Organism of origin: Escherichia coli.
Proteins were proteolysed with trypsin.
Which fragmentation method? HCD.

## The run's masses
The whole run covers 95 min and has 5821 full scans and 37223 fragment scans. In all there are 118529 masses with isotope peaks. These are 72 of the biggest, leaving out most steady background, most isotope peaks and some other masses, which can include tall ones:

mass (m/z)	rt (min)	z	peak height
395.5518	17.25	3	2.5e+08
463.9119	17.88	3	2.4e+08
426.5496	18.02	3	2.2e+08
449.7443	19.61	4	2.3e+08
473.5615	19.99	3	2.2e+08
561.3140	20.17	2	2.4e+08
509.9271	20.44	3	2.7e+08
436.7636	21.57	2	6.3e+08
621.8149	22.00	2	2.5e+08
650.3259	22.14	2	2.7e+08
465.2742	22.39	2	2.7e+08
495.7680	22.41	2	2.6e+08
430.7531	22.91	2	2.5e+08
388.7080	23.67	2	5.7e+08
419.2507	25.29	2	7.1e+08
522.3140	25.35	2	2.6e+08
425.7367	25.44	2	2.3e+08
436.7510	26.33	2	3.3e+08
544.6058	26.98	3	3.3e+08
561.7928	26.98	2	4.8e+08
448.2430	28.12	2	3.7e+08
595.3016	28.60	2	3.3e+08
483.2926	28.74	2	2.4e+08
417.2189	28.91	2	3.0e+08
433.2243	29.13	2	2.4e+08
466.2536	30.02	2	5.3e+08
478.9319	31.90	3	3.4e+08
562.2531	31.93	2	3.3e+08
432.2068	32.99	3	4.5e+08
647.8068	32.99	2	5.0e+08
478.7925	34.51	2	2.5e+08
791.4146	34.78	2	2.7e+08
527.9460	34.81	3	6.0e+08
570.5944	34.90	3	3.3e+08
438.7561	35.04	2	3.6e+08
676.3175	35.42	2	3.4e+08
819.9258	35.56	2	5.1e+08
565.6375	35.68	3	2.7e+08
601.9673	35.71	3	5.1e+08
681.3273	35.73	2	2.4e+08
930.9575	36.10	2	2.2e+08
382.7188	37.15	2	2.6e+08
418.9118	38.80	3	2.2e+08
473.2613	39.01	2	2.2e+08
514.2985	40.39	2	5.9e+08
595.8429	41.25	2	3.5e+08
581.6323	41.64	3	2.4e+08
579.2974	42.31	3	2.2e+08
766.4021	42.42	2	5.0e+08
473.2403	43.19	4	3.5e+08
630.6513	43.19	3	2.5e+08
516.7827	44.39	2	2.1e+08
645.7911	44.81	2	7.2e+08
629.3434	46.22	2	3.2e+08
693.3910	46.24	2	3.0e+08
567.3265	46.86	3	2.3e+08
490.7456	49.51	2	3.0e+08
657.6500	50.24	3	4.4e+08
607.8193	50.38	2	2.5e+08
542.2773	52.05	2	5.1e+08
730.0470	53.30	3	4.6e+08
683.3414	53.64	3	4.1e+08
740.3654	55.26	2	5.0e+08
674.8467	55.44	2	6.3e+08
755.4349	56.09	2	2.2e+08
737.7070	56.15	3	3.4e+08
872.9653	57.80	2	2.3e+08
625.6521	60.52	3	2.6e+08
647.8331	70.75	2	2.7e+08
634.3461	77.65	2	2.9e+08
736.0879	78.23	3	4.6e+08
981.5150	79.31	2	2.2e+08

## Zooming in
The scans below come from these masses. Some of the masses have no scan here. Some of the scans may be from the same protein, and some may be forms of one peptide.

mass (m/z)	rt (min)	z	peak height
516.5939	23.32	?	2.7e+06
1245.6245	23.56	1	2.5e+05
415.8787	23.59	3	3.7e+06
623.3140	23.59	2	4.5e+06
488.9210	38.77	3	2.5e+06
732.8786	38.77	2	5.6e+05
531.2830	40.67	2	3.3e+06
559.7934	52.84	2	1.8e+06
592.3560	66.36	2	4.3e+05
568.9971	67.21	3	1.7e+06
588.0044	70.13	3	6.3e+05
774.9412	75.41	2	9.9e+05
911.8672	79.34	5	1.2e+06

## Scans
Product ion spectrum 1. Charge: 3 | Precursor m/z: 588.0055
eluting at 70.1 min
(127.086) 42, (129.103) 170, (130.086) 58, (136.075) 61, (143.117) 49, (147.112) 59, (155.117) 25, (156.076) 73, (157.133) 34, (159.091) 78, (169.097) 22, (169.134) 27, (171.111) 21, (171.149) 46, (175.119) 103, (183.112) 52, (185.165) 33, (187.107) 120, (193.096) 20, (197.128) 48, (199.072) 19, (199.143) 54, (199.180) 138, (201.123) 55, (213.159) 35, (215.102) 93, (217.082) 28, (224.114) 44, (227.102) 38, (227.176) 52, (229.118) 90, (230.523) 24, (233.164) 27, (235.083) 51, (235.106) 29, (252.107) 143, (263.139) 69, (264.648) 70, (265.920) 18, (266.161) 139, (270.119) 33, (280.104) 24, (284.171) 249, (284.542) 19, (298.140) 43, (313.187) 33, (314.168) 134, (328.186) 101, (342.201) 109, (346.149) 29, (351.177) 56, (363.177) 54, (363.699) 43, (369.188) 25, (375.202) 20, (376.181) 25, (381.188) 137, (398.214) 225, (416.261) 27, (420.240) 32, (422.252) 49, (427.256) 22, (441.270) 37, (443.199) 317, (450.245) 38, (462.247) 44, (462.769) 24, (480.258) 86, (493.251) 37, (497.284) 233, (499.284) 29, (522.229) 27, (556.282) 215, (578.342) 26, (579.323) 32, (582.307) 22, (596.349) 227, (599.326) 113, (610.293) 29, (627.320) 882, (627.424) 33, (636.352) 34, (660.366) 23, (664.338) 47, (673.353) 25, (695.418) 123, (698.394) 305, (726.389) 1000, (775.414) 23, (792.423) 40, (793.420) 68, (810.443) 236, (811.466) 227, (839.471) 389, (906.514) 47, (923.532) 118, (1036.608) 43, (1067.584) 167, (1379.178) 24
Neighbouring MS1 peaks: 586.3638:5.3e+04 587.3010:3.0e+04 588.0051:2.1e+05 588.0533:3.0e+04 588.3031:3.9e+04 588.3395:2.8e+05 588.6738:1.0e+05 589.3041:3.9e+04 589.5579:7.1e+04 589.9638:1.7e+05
Marked peaks: 147.112 y1 +K, 284.171 y2 +H, 398.214 y3 +N, 497.284 y4 +V, 596.349 y5 +V, 695.418 y6 +V, 810.443 y7 +D, 923.532 y8 +L, 1036.608 y9 +L, 443.199 b3 +[+57.0215]-RND, 556.282 b4 +I, 627.320 b5 +A, 314.168 b5^2, 726.389 b6 +V, 363.699 b6^2, 839.471 b7 +L, 420.240 b7^2, 1067.584 b9 +LD, 129.103 y1-H2O, 130.086 y1-NH3, 266.161 y2-H2O, 381.188 y3-NH3, 480.258 y4-NH3, 579.323 y5-NH3, 793.420 y7-NH3, 156.076 b2-NH3^2, 610.293 b5-NH3, 599.326 a5, 698.394 a6, 143.117 int(AV-CO), 171.111 int(AV), 171.149 int(VV-CO), 185.165 int(VL-CO), 187.107 int(DV-CO), 199.143 int(VV), 199.180 int(LL-CO), 201.123 int(DI-CO), 213.159 int(VL), 215.102 int(DV), 224.114 int(NH-CO), 227.176 int(LL), 229.118 int(DI), 252.107 int(NH), 313.187 int(VVN), 328.186 int(LDV), 342.201 int(LLD), 351.177 int(VNH), 427.256 int(LDVV), 441.270 int(VLLD), 450.245 int(VVNH)
Possible sequences:
#1 [+57.0215]-RNDIAVLLDVVVNHK (0.70)

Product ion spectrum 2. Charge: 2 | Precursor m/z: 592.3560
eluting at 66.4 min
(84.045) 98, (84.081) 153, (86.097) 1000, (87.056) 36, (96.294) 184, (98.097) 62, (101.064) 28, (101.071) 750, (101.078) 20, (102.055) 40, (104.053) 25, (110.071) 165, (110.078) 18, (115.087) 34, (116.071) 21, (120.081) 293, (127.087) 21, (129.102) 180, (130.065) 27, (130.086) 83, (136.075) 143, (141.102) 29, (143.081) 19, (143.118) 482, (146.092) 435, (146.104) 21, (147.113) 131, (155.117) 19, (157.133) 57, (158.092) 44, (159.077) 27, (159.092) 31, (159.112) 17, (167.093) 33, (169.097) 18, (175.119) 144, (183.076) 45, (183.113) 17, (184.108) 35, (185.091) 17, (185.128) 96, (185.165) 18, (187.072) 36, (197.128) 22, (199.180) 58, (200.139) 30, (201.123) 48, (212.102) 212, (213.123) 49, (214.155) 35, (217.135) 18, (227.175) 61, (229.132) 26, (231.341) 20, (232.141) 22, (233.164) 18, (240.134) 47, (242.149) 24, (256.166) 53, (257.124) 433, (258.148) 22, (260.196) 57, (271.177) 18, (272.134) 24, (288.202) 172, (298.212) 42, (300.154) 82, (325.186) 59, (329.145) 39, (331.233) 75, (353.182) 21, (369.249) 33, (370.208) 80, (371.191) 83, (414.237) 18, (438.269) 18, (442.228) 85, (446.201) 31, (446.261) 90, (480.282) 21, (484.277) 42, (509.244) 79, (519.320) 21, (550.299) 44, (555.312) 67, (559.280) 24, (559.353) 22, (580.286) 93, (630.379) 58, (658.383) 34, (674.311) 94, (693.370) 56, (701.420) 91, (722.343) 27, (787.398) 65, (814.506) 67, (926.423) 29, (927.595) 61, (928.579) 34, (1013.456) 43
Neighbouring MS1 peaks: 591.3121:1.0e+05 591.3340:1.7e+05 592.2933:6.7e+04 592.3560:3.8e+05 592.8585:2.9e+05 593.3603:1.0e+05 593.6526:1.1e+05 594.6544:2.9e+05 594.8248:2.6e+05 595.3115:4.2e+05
Marked peaks: 147.113 y1 +K, 260.196 y2 +L, 331.233 y3 +A, 446.261 y4 +D, 630.379 y6 +AI, 701.420 y7 +A, 814.506 y8 +L, 927.595 y9 +L, 257.124 b2 +[+57.0215]-AQ, 370.208 b3 +L, 129.102 y1-H2O, 130.086 y1-NH3, 519.320 y10-H2O^2, 353.182 b3-NH3, 101.071 a1, 229.132 a2, 256.166 int(LAA), 298.212 int(LLA), 300.154 int(AID), 369.249 int(LLAA), 371.191 int(AAID), 84.045 Q-NH3 immonium, 84.081 K-NH3 immonium, 86.097 L/I immonium
Possible sequences:
#1 [+57.0215]-AQLLAAIDALK (0.70)

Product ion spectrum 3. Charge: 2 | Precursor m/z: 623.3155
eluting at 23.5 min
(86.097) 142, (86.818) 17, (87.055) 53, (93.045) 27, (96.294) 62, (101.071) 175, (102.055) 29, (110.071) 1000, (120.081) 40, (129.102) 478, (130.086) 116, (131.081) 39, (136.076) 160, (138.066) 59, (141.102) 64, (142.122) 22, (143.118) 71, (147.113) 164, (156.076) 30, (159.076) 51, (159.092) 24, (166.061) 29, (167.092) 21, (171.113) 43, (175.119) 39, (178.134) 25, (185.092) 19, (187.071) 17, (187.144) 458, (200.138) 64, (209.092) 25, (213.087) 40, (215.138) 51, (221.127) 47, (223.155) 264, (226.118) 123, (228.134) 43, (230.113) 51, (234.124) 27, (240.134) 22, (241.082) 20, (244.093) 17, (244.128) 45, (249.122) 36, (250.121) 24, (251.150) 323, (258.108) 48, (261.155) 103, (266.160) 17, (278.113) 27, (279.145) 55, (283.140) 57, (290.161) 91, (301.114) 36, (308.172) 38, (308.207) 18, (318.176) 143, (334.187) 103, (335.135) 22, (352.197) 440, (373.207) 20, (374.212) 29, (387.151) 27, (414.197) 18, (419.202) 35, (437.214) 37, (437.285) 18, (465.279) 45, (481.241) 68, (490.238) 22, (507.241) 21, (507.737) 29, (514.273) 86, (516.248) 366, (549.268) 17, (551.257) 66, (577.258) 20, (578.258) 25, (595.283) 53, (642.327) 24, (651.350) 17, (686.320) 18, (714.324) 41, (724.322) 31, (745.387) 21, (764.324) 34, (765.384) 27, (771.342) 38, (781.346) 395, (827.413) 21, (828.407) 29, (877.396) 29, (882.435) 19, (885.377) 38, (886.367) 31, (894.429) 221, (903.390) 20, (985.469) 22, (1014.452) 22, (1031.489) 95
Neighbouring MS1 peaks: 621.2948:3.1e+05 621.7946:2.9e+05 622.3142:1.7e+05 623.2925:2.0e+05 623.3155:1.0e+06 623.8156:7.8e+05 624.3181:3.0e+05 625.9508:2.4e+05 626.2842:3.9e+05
Marked peaks: 147.113 y1 +K, 261.155 y2 +N, 318.176 y3 +G, 481.241 y4 +Y, 595.283 y5 +N, 724.322 y6 +E, 781.346 y7 +G, 894.429 y8 +L, 1031.489 y9 +H, 516.248 y9^2, 215.138 b2 +TI, 352.197 b3 +H, 465.279 b4 +L, 651.350 b6 +GE, 765.384 b7 +N, 985.469 b9 +YG, 129.102 y1-H2O, 130.086 y1-NH3, 244.128 y2-NH3, 578.258 y5-NH3, 764.324 y7-NH3, 877.396 y8-NH3, 507.241 y9-H2O^2, 507.737 y9-NH3^2, 334.187 b3-H2O, 187.144 a2, 437.285 a4, 143.118 int(LG-CO), 159.076 int(GE-CO), 171.113 int(LG), 187.071 int(GE), 223.155 int(IH-CO), 244.093 int(EN), 251.150 int(IH), 278.113 int(NY), 301.114 int(GEN), 308.172 int(HLG), 335.135 int(NYG), 414.197 int(LGEN), 437.214 int(HLGE), 86.097 L/I immonium, 87.055 N immonium, 102.055 E immonium, 110.071 H immonium, 136.076 Y immonium
Possible sequences:
#1 TIHLGENYGNK (0.99)

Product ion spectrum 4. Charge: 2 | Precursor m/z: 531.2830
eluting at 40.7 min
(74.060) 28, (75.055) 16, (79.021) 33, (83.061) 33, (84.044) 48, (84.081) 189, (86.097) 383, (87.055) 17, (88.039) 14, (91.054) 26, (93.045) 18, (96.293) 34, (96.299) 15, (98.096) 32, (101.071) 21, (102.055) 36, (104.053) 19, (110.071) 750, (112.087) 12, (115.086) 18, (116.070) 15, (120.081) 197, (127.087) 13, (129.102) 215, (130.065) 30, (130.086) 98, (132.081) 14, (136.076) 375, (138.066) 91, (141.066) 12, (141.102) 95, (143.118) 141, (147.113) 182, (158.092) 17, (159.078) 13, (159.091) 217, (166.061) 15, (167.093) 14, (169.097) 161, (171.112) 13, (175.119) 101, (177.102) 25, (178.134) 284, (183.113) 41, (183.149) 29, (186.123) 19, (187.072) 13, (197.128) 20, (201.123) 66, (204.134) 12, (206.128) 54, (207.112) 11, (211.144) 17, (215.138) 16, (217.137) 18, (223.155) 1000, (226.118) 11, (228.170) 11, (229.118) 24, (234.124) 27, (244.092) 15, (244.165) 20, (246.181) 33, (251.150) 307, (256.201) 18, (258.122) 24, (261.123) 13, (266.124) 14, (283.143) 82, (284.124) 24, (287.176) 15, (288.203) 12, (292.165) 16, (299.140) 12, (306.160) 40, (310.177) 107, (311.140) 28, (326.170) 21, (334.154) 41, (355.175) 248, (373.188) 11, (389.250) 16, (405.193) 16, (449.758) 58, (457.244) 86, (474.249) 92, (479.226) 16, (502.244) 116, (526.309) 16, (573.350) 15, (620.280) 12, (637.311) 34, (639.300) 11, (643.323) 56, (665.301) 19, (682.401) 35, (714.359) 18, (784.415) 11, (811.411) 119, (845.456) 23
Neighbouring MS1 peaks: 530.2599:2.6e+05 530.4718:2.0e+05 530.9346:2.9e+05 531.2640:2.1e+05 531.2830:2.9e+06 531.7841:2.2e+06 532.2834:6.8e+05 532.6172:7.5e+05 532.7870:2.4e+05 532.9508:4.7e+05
Marked peaks: 147.113 y1 +K, 310.177 y2 +Y, 457.244 y3 +F, 643.323 y4 +W, 714.359 y5 +A, 811.411 y6 +P, 251.150 b2 +HI, 129.102 y1-H2O, 130.086 y1-NH3, 292.165 y2-H2O, 223.155 a2, 141.102 int(PA-CO), 169.097 int(PA), 183.149 int(IP-CO), 211.144 int(IP), 258.122 int(AW), 283.143 int(FY-CO), 306.160 int(WF-CO), 311.140 int(FY), 334.154 int(WF), 355.175 int(PAW), 405.193 int(AWF), 502.244 int(PAWF), 84.081 K-NH3 immonium, 86.097 L/I immonium, 110.071 H immonium, 120.081 F immonium, 136.076 Y immonium, 159.091 W immonium
Possible sequences:
#1 HIPAWFYK (0.99)

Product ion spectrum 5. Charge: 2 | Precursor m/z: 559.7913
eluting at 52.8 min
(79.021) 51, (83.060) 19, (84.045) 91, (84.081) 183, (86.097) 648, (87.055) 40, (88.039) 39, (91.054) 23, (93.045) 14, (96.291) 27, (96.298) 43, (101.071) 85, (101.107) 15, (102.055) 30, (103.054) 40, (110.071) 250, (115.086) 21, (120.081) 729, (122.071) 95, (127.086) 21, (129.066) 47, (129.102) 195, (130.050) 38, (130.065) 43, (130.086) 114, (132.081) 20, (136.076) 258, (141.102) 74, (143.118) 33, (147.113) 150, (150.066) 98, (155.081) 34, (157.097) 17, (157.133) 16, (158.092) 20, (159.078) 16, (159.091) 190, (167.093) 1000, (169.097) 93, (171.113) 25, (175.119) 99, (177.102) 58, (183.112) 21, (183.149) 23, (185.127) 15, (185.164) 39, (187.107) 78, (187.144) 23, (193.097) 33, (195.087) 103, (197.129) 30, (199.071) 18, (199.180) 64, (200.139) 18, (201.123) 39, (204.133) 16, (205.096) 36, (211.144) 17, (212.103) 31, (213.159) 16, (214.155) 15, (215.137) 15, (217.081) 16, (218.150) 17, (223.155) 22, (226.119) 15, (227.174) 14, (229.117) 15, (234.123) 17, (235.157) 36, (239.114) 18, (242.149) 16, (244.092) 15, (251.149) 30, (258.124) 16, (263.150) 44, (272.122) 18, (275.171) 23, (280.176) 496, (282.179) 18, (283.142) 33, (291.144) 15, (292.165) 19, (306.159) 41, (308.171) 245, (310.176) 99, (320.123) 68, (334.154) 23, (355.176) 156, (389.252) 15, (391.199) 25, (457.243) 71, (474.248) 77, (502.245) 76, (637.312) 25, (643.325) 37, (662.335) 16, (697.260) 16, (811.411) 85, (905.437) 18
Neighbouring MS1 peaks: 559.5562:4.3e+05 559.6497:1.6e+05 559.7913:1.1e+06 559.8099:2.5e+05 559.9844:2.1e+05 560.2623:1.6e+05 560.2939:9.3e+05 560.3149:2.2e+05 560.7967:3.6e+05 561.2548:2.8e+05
Relative to scan 4, the neutral mass is about 57.02 Da heavier. Shared peaks include that scan's y1, y2, y3, y4 and y6. Moved by the same mass: that scan's b2 to 308.171.
Marked peaks: 147.113 y1 +K, 310.176 y2 +Y, 457.243 y3 +F, 643.325 y4 +W, 811.411 y6 +PA, 195.087 b1 +[+57.0215]-H, 308.171 b2 +I, 662.335 b5 +PAW, 129.102 y1-H2O, 130.086 y1-NH3, 292.165 y2-H2O, 167.093 a1, 280.176 a2, 141.102 int(PA-CO), 169.097 int(PA), 183.149 int(IP-CO), 211.144 int(IP), 258.124 int(AW), 282.179 int(IPA), 306.159 int(WF-CO), 334.154 int(WF), 355.176 int(PAW), 502.245 int(PAWF), 84.081 K-NH3 immonium, 86.097 L/I immonium, 101.107 K immonium, 110.071 H immonium, 120.081 F immonium, 136.076 Y immonium, 159.091 W immonium
Possible sequences:
#1 [+57.0215]-HIPAWFYK (0.60)
#2 H[+57.0215]IPAWFYK (0.10)
The fragments leave the site open.

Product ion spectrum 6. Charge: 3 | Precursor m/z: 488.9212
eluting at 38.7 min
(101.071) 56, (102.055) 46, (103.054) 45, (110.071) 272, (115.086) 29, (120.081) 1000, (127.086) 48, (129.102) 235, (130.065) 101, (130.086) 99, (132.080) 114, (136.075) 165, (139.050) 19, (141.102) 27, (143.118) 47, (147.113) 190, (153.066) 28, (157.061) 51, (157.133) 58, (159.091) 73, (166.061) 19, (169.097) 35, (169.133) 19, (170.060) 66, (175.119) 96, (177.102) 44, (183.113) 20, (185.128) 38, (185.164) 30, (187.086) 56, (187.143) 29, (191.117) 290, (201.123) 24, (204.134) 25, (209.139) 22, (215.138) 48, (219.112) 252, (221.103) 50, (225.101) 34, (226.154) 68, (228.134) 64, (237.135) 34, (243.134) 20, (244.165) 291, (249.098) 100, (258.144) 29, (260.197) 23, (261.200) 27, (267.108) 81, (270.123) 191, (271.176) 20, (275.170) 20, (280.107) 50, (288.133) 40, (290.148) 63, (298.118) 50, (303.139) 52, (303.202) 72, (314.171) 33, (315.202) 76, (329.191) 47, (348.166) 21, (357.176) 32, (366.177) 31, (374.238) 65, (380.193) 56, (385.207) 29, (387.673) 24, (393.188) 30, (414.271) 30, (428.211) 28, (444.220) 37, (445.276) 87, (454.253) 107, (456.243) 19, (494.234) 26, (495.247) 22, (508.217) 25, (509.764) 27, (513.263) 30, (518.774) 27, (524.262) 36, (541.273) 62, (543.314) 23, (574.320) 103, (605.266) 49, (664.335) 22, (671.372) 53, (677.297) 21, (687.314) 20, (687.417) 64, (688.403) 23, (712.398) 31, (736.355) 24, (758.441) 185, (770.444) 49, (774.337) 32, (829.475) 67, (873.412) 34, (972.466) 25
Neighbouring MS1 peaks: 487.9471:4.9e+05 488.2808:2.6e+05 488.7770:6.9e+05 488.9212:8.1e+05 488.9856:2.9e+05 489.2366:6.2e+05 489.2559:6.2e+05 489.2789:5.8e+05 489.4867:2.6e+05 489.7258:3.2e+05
Marked peaks: 147.113 y1 +K, 244.165 y2 +P, 315.202 y3 +A, 414.271 y4 +V, 543.314 y5 +E, 671.372 y6 +Q, 770.444 y7 +V, 454.253 y8^2 +H, 518.774 y9^2 +E, 129.102 y1-H2O, 130.086 y1-NH3, 226.154 y2-H2O, 509.764 y9-H2O^2, 298.118 b2-H2O, 677.297 b5-H2O, 102.055 a1, 288.133 a2, 348.166 int(EHV-H2O), 357.176 int(VQE), 366.177 int(EHV), 380.193 int(IEH), 428.211 int(QEVA), 456.243 int(VQEV), 494.234 int(EHVQ), 101.071 Q immonium, 110.071 H immonium, 159.091 W immonium
Possible sequences:
#1 EWIEHVQEVAPK (0.99)

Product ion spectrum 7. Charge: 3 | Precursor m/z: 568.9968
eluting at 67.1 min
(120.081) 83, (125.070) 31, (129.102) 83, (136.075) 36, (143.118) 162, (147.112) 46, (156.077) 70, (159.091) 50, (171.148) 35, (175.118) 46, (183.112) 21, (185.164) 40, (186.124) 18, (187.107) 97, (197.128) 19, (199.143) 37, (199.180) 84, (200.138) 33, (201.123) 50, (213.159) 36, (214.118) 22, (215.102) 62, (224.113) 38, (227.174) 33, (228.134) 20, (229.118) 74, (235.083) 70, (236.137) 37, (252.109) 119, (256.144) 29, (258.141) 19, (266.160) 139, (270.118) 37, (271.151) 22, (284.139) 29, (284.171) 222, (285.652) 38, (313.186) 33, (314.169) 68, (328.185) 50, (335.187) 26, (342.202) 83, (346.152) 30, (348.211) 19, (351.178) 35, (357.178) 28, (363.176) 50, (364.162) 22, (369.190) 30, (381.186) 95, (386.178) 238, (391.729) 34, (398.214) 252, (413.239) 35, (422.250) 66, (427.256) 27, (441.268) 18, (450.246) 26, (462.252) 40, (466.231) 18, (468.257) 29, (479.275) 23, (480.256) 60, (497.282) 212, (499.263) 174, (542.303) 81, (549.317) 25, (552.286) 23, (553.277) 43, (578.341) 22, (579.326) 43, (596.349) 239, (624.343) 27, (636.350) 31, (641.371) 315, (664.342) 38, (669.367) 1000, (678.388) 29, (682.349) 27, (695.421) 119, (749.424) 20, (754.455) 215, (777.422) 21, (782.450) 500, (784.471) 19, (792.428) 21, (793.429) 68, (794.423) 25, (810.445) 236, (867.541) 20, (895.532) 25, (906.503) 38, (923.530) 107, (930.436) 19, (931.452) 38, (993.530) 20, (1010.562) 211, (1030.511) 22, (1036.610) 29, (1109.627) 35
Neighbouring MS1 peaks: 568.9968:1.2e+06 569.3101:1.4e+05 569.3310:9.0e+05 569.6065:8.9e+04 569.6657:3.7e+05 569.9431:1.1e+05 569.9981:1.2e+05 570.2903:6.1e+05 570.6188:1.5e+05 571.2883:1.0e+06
Marked peaks: 147.112 y1 +K, 284.171 y2 +H, 398.214 y3 +N, 497.282 y4 +V, 596.349 y5 +V, 695.421 y6 +V, 348.211 y6^2, 810.445 y7 +D, 923.530 y8 +L, 1036.610 y9 +L, 271.151 b2 +RN, 386.178 b3 +D, 499.263 b4 +I, 285.652 b5^2 +A, 669.367 b6 +V, 335.187 b6^2, 782.450 b7 +L, 391.729 b7^2, 895.532 b8 +L, 1010.562 b9 +D, 1109.627 b10 +V, 129.102 y1-H2O, 266.160 y2-H2O, 381.186 y3-NH3, 479.275 y4-H2O, 480.256 y4-NH3, 579.326 y5-NH3, 678.388 y6-NH3, 792.428 y7-H2O, 906.503 y8-NH3, 552.286 b5-H2O, 553.277 b5-NH3, 993.530 b9-NH3, 641.371 a6, 754.455 a7, 867.541 a8, 171.148 int(VV-CO), 185.164 int(VL-CO), 186.124 int(VN-CO), 187.107 int(DV-CO), 199.143 int(VV), 199.180 int(LL-CO), 201.123 int(DI-CO), 213.159 int(VL), 214.118 int(VN), 215.102 int(DV), 224.113 int(NH-CO), 227.174 int(LL), 229.118 int(DI), 252.109 int(NH), 313.186 int(VVN), 314.169 int(DVV), 328.185 int(LDV), 342.202 int(LLD), 351.178 int(VNH), 413.239 int(DVVV), 427.256 int(LDVV), 441.268 int(VLLD), 450.246 int(VVNH)
Possible sequences:
#1 RNDIAVLLDVVVNHK (0.99)

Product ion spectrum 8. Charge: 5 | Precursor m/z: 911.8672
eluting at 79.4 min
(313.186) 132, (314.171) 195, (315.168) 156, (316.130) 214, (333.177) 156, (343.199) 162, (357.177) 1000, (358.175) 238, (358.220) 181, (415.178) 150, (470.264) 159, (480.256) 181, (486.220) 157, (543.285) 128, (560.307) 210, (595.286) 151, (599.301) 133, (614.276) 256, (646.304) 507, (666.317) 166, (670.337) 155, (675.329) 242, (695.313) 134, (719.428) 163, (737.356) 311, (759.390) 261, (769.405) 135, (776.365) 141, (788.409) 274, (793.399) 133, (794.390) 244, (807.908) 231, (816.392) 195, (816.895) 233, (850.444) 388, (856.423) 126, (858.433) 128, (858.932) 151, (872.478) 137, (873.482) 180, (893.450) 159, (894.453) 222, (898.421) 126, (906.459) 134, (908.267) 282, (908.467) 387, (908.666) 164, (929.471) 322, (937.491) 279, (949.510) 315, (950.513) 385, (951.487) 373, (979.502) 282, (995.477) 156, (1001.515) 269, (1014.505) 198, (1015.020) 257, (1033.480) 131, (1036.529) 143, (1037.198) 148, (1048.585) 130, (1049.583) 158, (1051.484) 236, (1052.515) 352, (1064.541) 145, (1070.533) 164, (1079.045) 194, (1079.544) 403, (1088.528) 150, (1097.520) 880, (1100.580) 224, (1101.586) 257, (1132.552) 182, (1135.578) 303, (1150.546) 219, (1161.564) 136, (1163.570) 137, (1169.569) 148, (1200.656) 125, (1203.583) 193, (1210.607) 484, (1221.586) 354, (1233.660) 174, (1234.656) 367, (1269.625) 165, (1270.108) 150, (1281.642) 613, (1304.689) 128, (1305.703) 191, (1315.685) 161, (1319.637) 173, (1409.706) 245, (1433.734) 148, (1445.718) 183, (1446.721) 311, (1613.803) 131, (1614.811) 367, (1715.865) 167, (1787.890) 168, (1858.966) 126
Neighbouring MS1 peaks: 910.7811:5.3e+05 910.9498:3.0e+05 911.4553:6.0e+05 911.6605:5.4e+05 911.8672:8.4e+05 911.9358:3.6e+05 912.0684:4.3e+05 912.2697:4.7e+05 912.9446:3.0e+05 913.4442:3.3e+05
Marked peaks: 333.177 y3 +EGK, 560.307 y5 +QV, 675.329 y6 +D, 788.409 y7 +I, 951.487 y8 +Y, 1052.515 y9 +T, 1169.569 y19^2, 1269.625 y21^2 +AE, 1036.529 y26^3, 316.130 b2 +EW, 695.313 b5 +IEH, 794.390 b6 +V, 1051.484 b8 +QE, 1150.546 b9 +V, 1221.586 b10 +A, 1446.721 b12 +PK, 315.168 y3-H2O, 543.285 y5-NH3, 1163.570 y10-NH3, 1079.045 y18-H2O^2, 1079.544 y18-NH3^2, 776.365 b6-H2O, 1033.480 b8-H2O, 1132.552 b9-H2O, 1203.583 b10-H2O, 950.513 b16-NH3^2, 343.199 int(VDK), 357.177 int(VQE)
Possible sequences:
#1 EWIEHVQEVAPKPLFIVAEYWSHEVDKLQTYIDQVEGK via the M+2 peak (0.60)
#2 EWIEHVQEVAPKPLFIVAEYWSHEVDKLQ[+0.9840]TYIDQVEGK via the M+1 peak (0.25)
Either deamidation, or the instrument picked a heavier isotope.

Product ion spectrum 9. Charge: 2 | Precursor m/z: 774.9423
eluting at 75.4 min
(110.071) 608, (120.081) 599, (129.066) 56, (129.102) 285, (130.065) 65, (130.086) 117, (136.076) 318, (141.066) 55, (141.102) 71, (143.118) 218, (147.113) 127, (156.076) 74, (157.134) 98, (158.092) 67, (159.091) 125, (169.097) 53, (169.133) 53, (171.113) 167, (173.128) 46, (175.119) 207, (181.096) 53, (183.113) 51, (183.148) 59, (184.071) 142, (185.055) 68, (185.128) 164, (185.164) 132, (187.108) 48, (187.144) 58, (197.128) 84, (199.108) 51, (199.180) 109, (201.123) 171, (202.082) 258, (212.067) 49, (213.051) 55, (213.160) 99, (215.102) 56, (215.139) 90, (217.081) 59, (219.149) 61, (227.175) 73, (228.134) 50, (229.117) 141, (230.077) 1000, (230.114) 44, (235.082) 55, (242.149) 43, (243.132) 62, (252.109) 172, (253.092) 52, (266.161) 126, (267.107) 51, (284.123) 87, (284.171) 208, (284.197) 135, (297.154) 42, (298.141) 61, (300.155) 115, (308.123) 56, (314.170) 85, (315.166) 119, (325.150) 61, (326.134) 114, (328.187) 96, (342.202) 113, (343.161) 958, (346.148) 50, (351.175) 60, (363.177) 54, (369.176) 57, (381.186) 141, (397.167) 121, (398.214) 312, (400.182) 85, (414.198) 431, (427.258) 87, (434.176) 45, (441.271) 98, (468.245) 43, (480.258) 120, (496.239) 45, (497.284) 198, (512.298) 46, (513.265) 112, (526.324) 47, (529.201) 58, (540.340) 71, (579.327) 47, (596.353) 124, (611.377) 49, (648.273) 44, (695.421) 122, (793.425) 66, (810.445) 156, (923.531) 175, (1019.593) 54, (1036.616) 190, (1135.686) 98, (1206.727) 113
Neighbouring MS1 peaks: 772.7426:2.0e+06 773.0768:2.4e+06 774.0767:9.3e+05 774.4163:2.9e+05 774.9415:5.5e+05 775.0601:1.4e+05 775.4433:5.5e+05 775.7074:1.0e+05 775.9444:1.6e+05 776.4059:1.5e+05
Compared with scan 7, this peptide measures about 156.10 Da lighter. The peaks in common include scan 7's y2, y3, y4, y5, y6, y7, y8 and y9. Moved by the same mass: that scan's b3 to 230.077 (b2 here), b4 to 343.161 (b3 here), b6 to 513.265 (b5 here).
Marked peaks: 147.113 y1 +K, 284.171 y2 +H, 398.214 y3 +N, 497.284 y4 +V, 596.353 y5 +V, 695.421 y6 +V, 810.445 y7 +D, 923.531 y8 +L, 1036.616 y9 +L, 1135.686 y10 +V, 1206.727 y11 +A, 230.077 b2 +ND, 343.161 b3 +I, 414.198 b4 +A, 513.265 b5 +V, 129.102 y1-H2O, 130.086 y1-NH3, 266.161 y2-H2O, 381.186 y3-NH3, 480.258 y4-NH3, 579.327 y5-NH3, 793.425 y7-NH3, 1019.593 y9-NH3, 212.067 b2-H2O, 213.051 b2-NH3, 325.150 b3-H2O, 326.134 b3-NH3, 397.167 b4-NH3, 496.239 b5-NH3, 202.082 a2, 315.166 a3, 143.118 int(AV-CO), 157.134 int(IA-CO), 171.113 int(AV), 185.128 int(IA), 185.164 int(VL-CO), 187.108 int(DV-CO), 199.180 int(LL-CO), 201.123 int(DI-CO), 213.160 int(VL), 215.102 int(DV), 227.175 int(LL), 229.117 int(DI), 252.109 int(NH), 284.197 int(IAV), 300.155 int(DIA), 314.170 int(DVV), 328.187 int(LDV), 342.202 int(LLD), 351.175 int(VNH), 441.271 int(VLLD), 110.071 H immonium
Possible sequences:
#1 NDIAVLLDVVVNHK (0.99)

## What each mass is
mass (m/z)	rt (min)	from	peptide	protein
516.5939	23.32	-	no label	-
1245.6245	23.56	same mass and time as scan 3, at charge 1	TIHLGENYGNK	amyA
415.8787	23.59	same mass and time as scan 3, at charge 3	TIHLGENYGNK	amyA
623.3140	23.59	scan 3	TIHLGENYGNK	amyA
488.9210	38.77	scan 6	EWIEHVQEVAPK	amyA
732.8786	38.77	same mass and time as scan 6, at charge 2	EWIEHVQEVAPK	amyA
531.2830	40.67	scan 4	HIPAWFYK	amyA
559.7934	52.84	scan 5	[+57.0215]-HIPAWFYK (uncertain)	amyA, if the peptide is right
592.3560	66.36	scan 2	[+57.0215]-AQLLAAIDALK (uncertain)	amyA, if the peptide is right
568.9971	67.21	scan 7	RNDIAVLLDVVVNHK	amyA
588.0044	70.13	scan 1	[+57.0215]-RNDIAVLLDVVVNHK (uncertain)	amyA, if the peptide is right
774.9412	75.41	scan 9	NDIAVLLDVVVNHK	amyA
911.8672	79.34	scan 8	EWIEHVQEVAPKPLFIVAEYWSHEVDKLQTYIDQVEGK via the M+2 peak (uncertain)	amyA

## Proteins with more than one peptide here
- Scans 3, 4, 6, 7, 8 and 9: 6 peptides of Cytoplasmic alpha-amylase (amyA, P26612). These scans cover residues 92-106, 239-284 and 446-456 of its 495 residues. Scans 1, 2 and 5 may belong here too.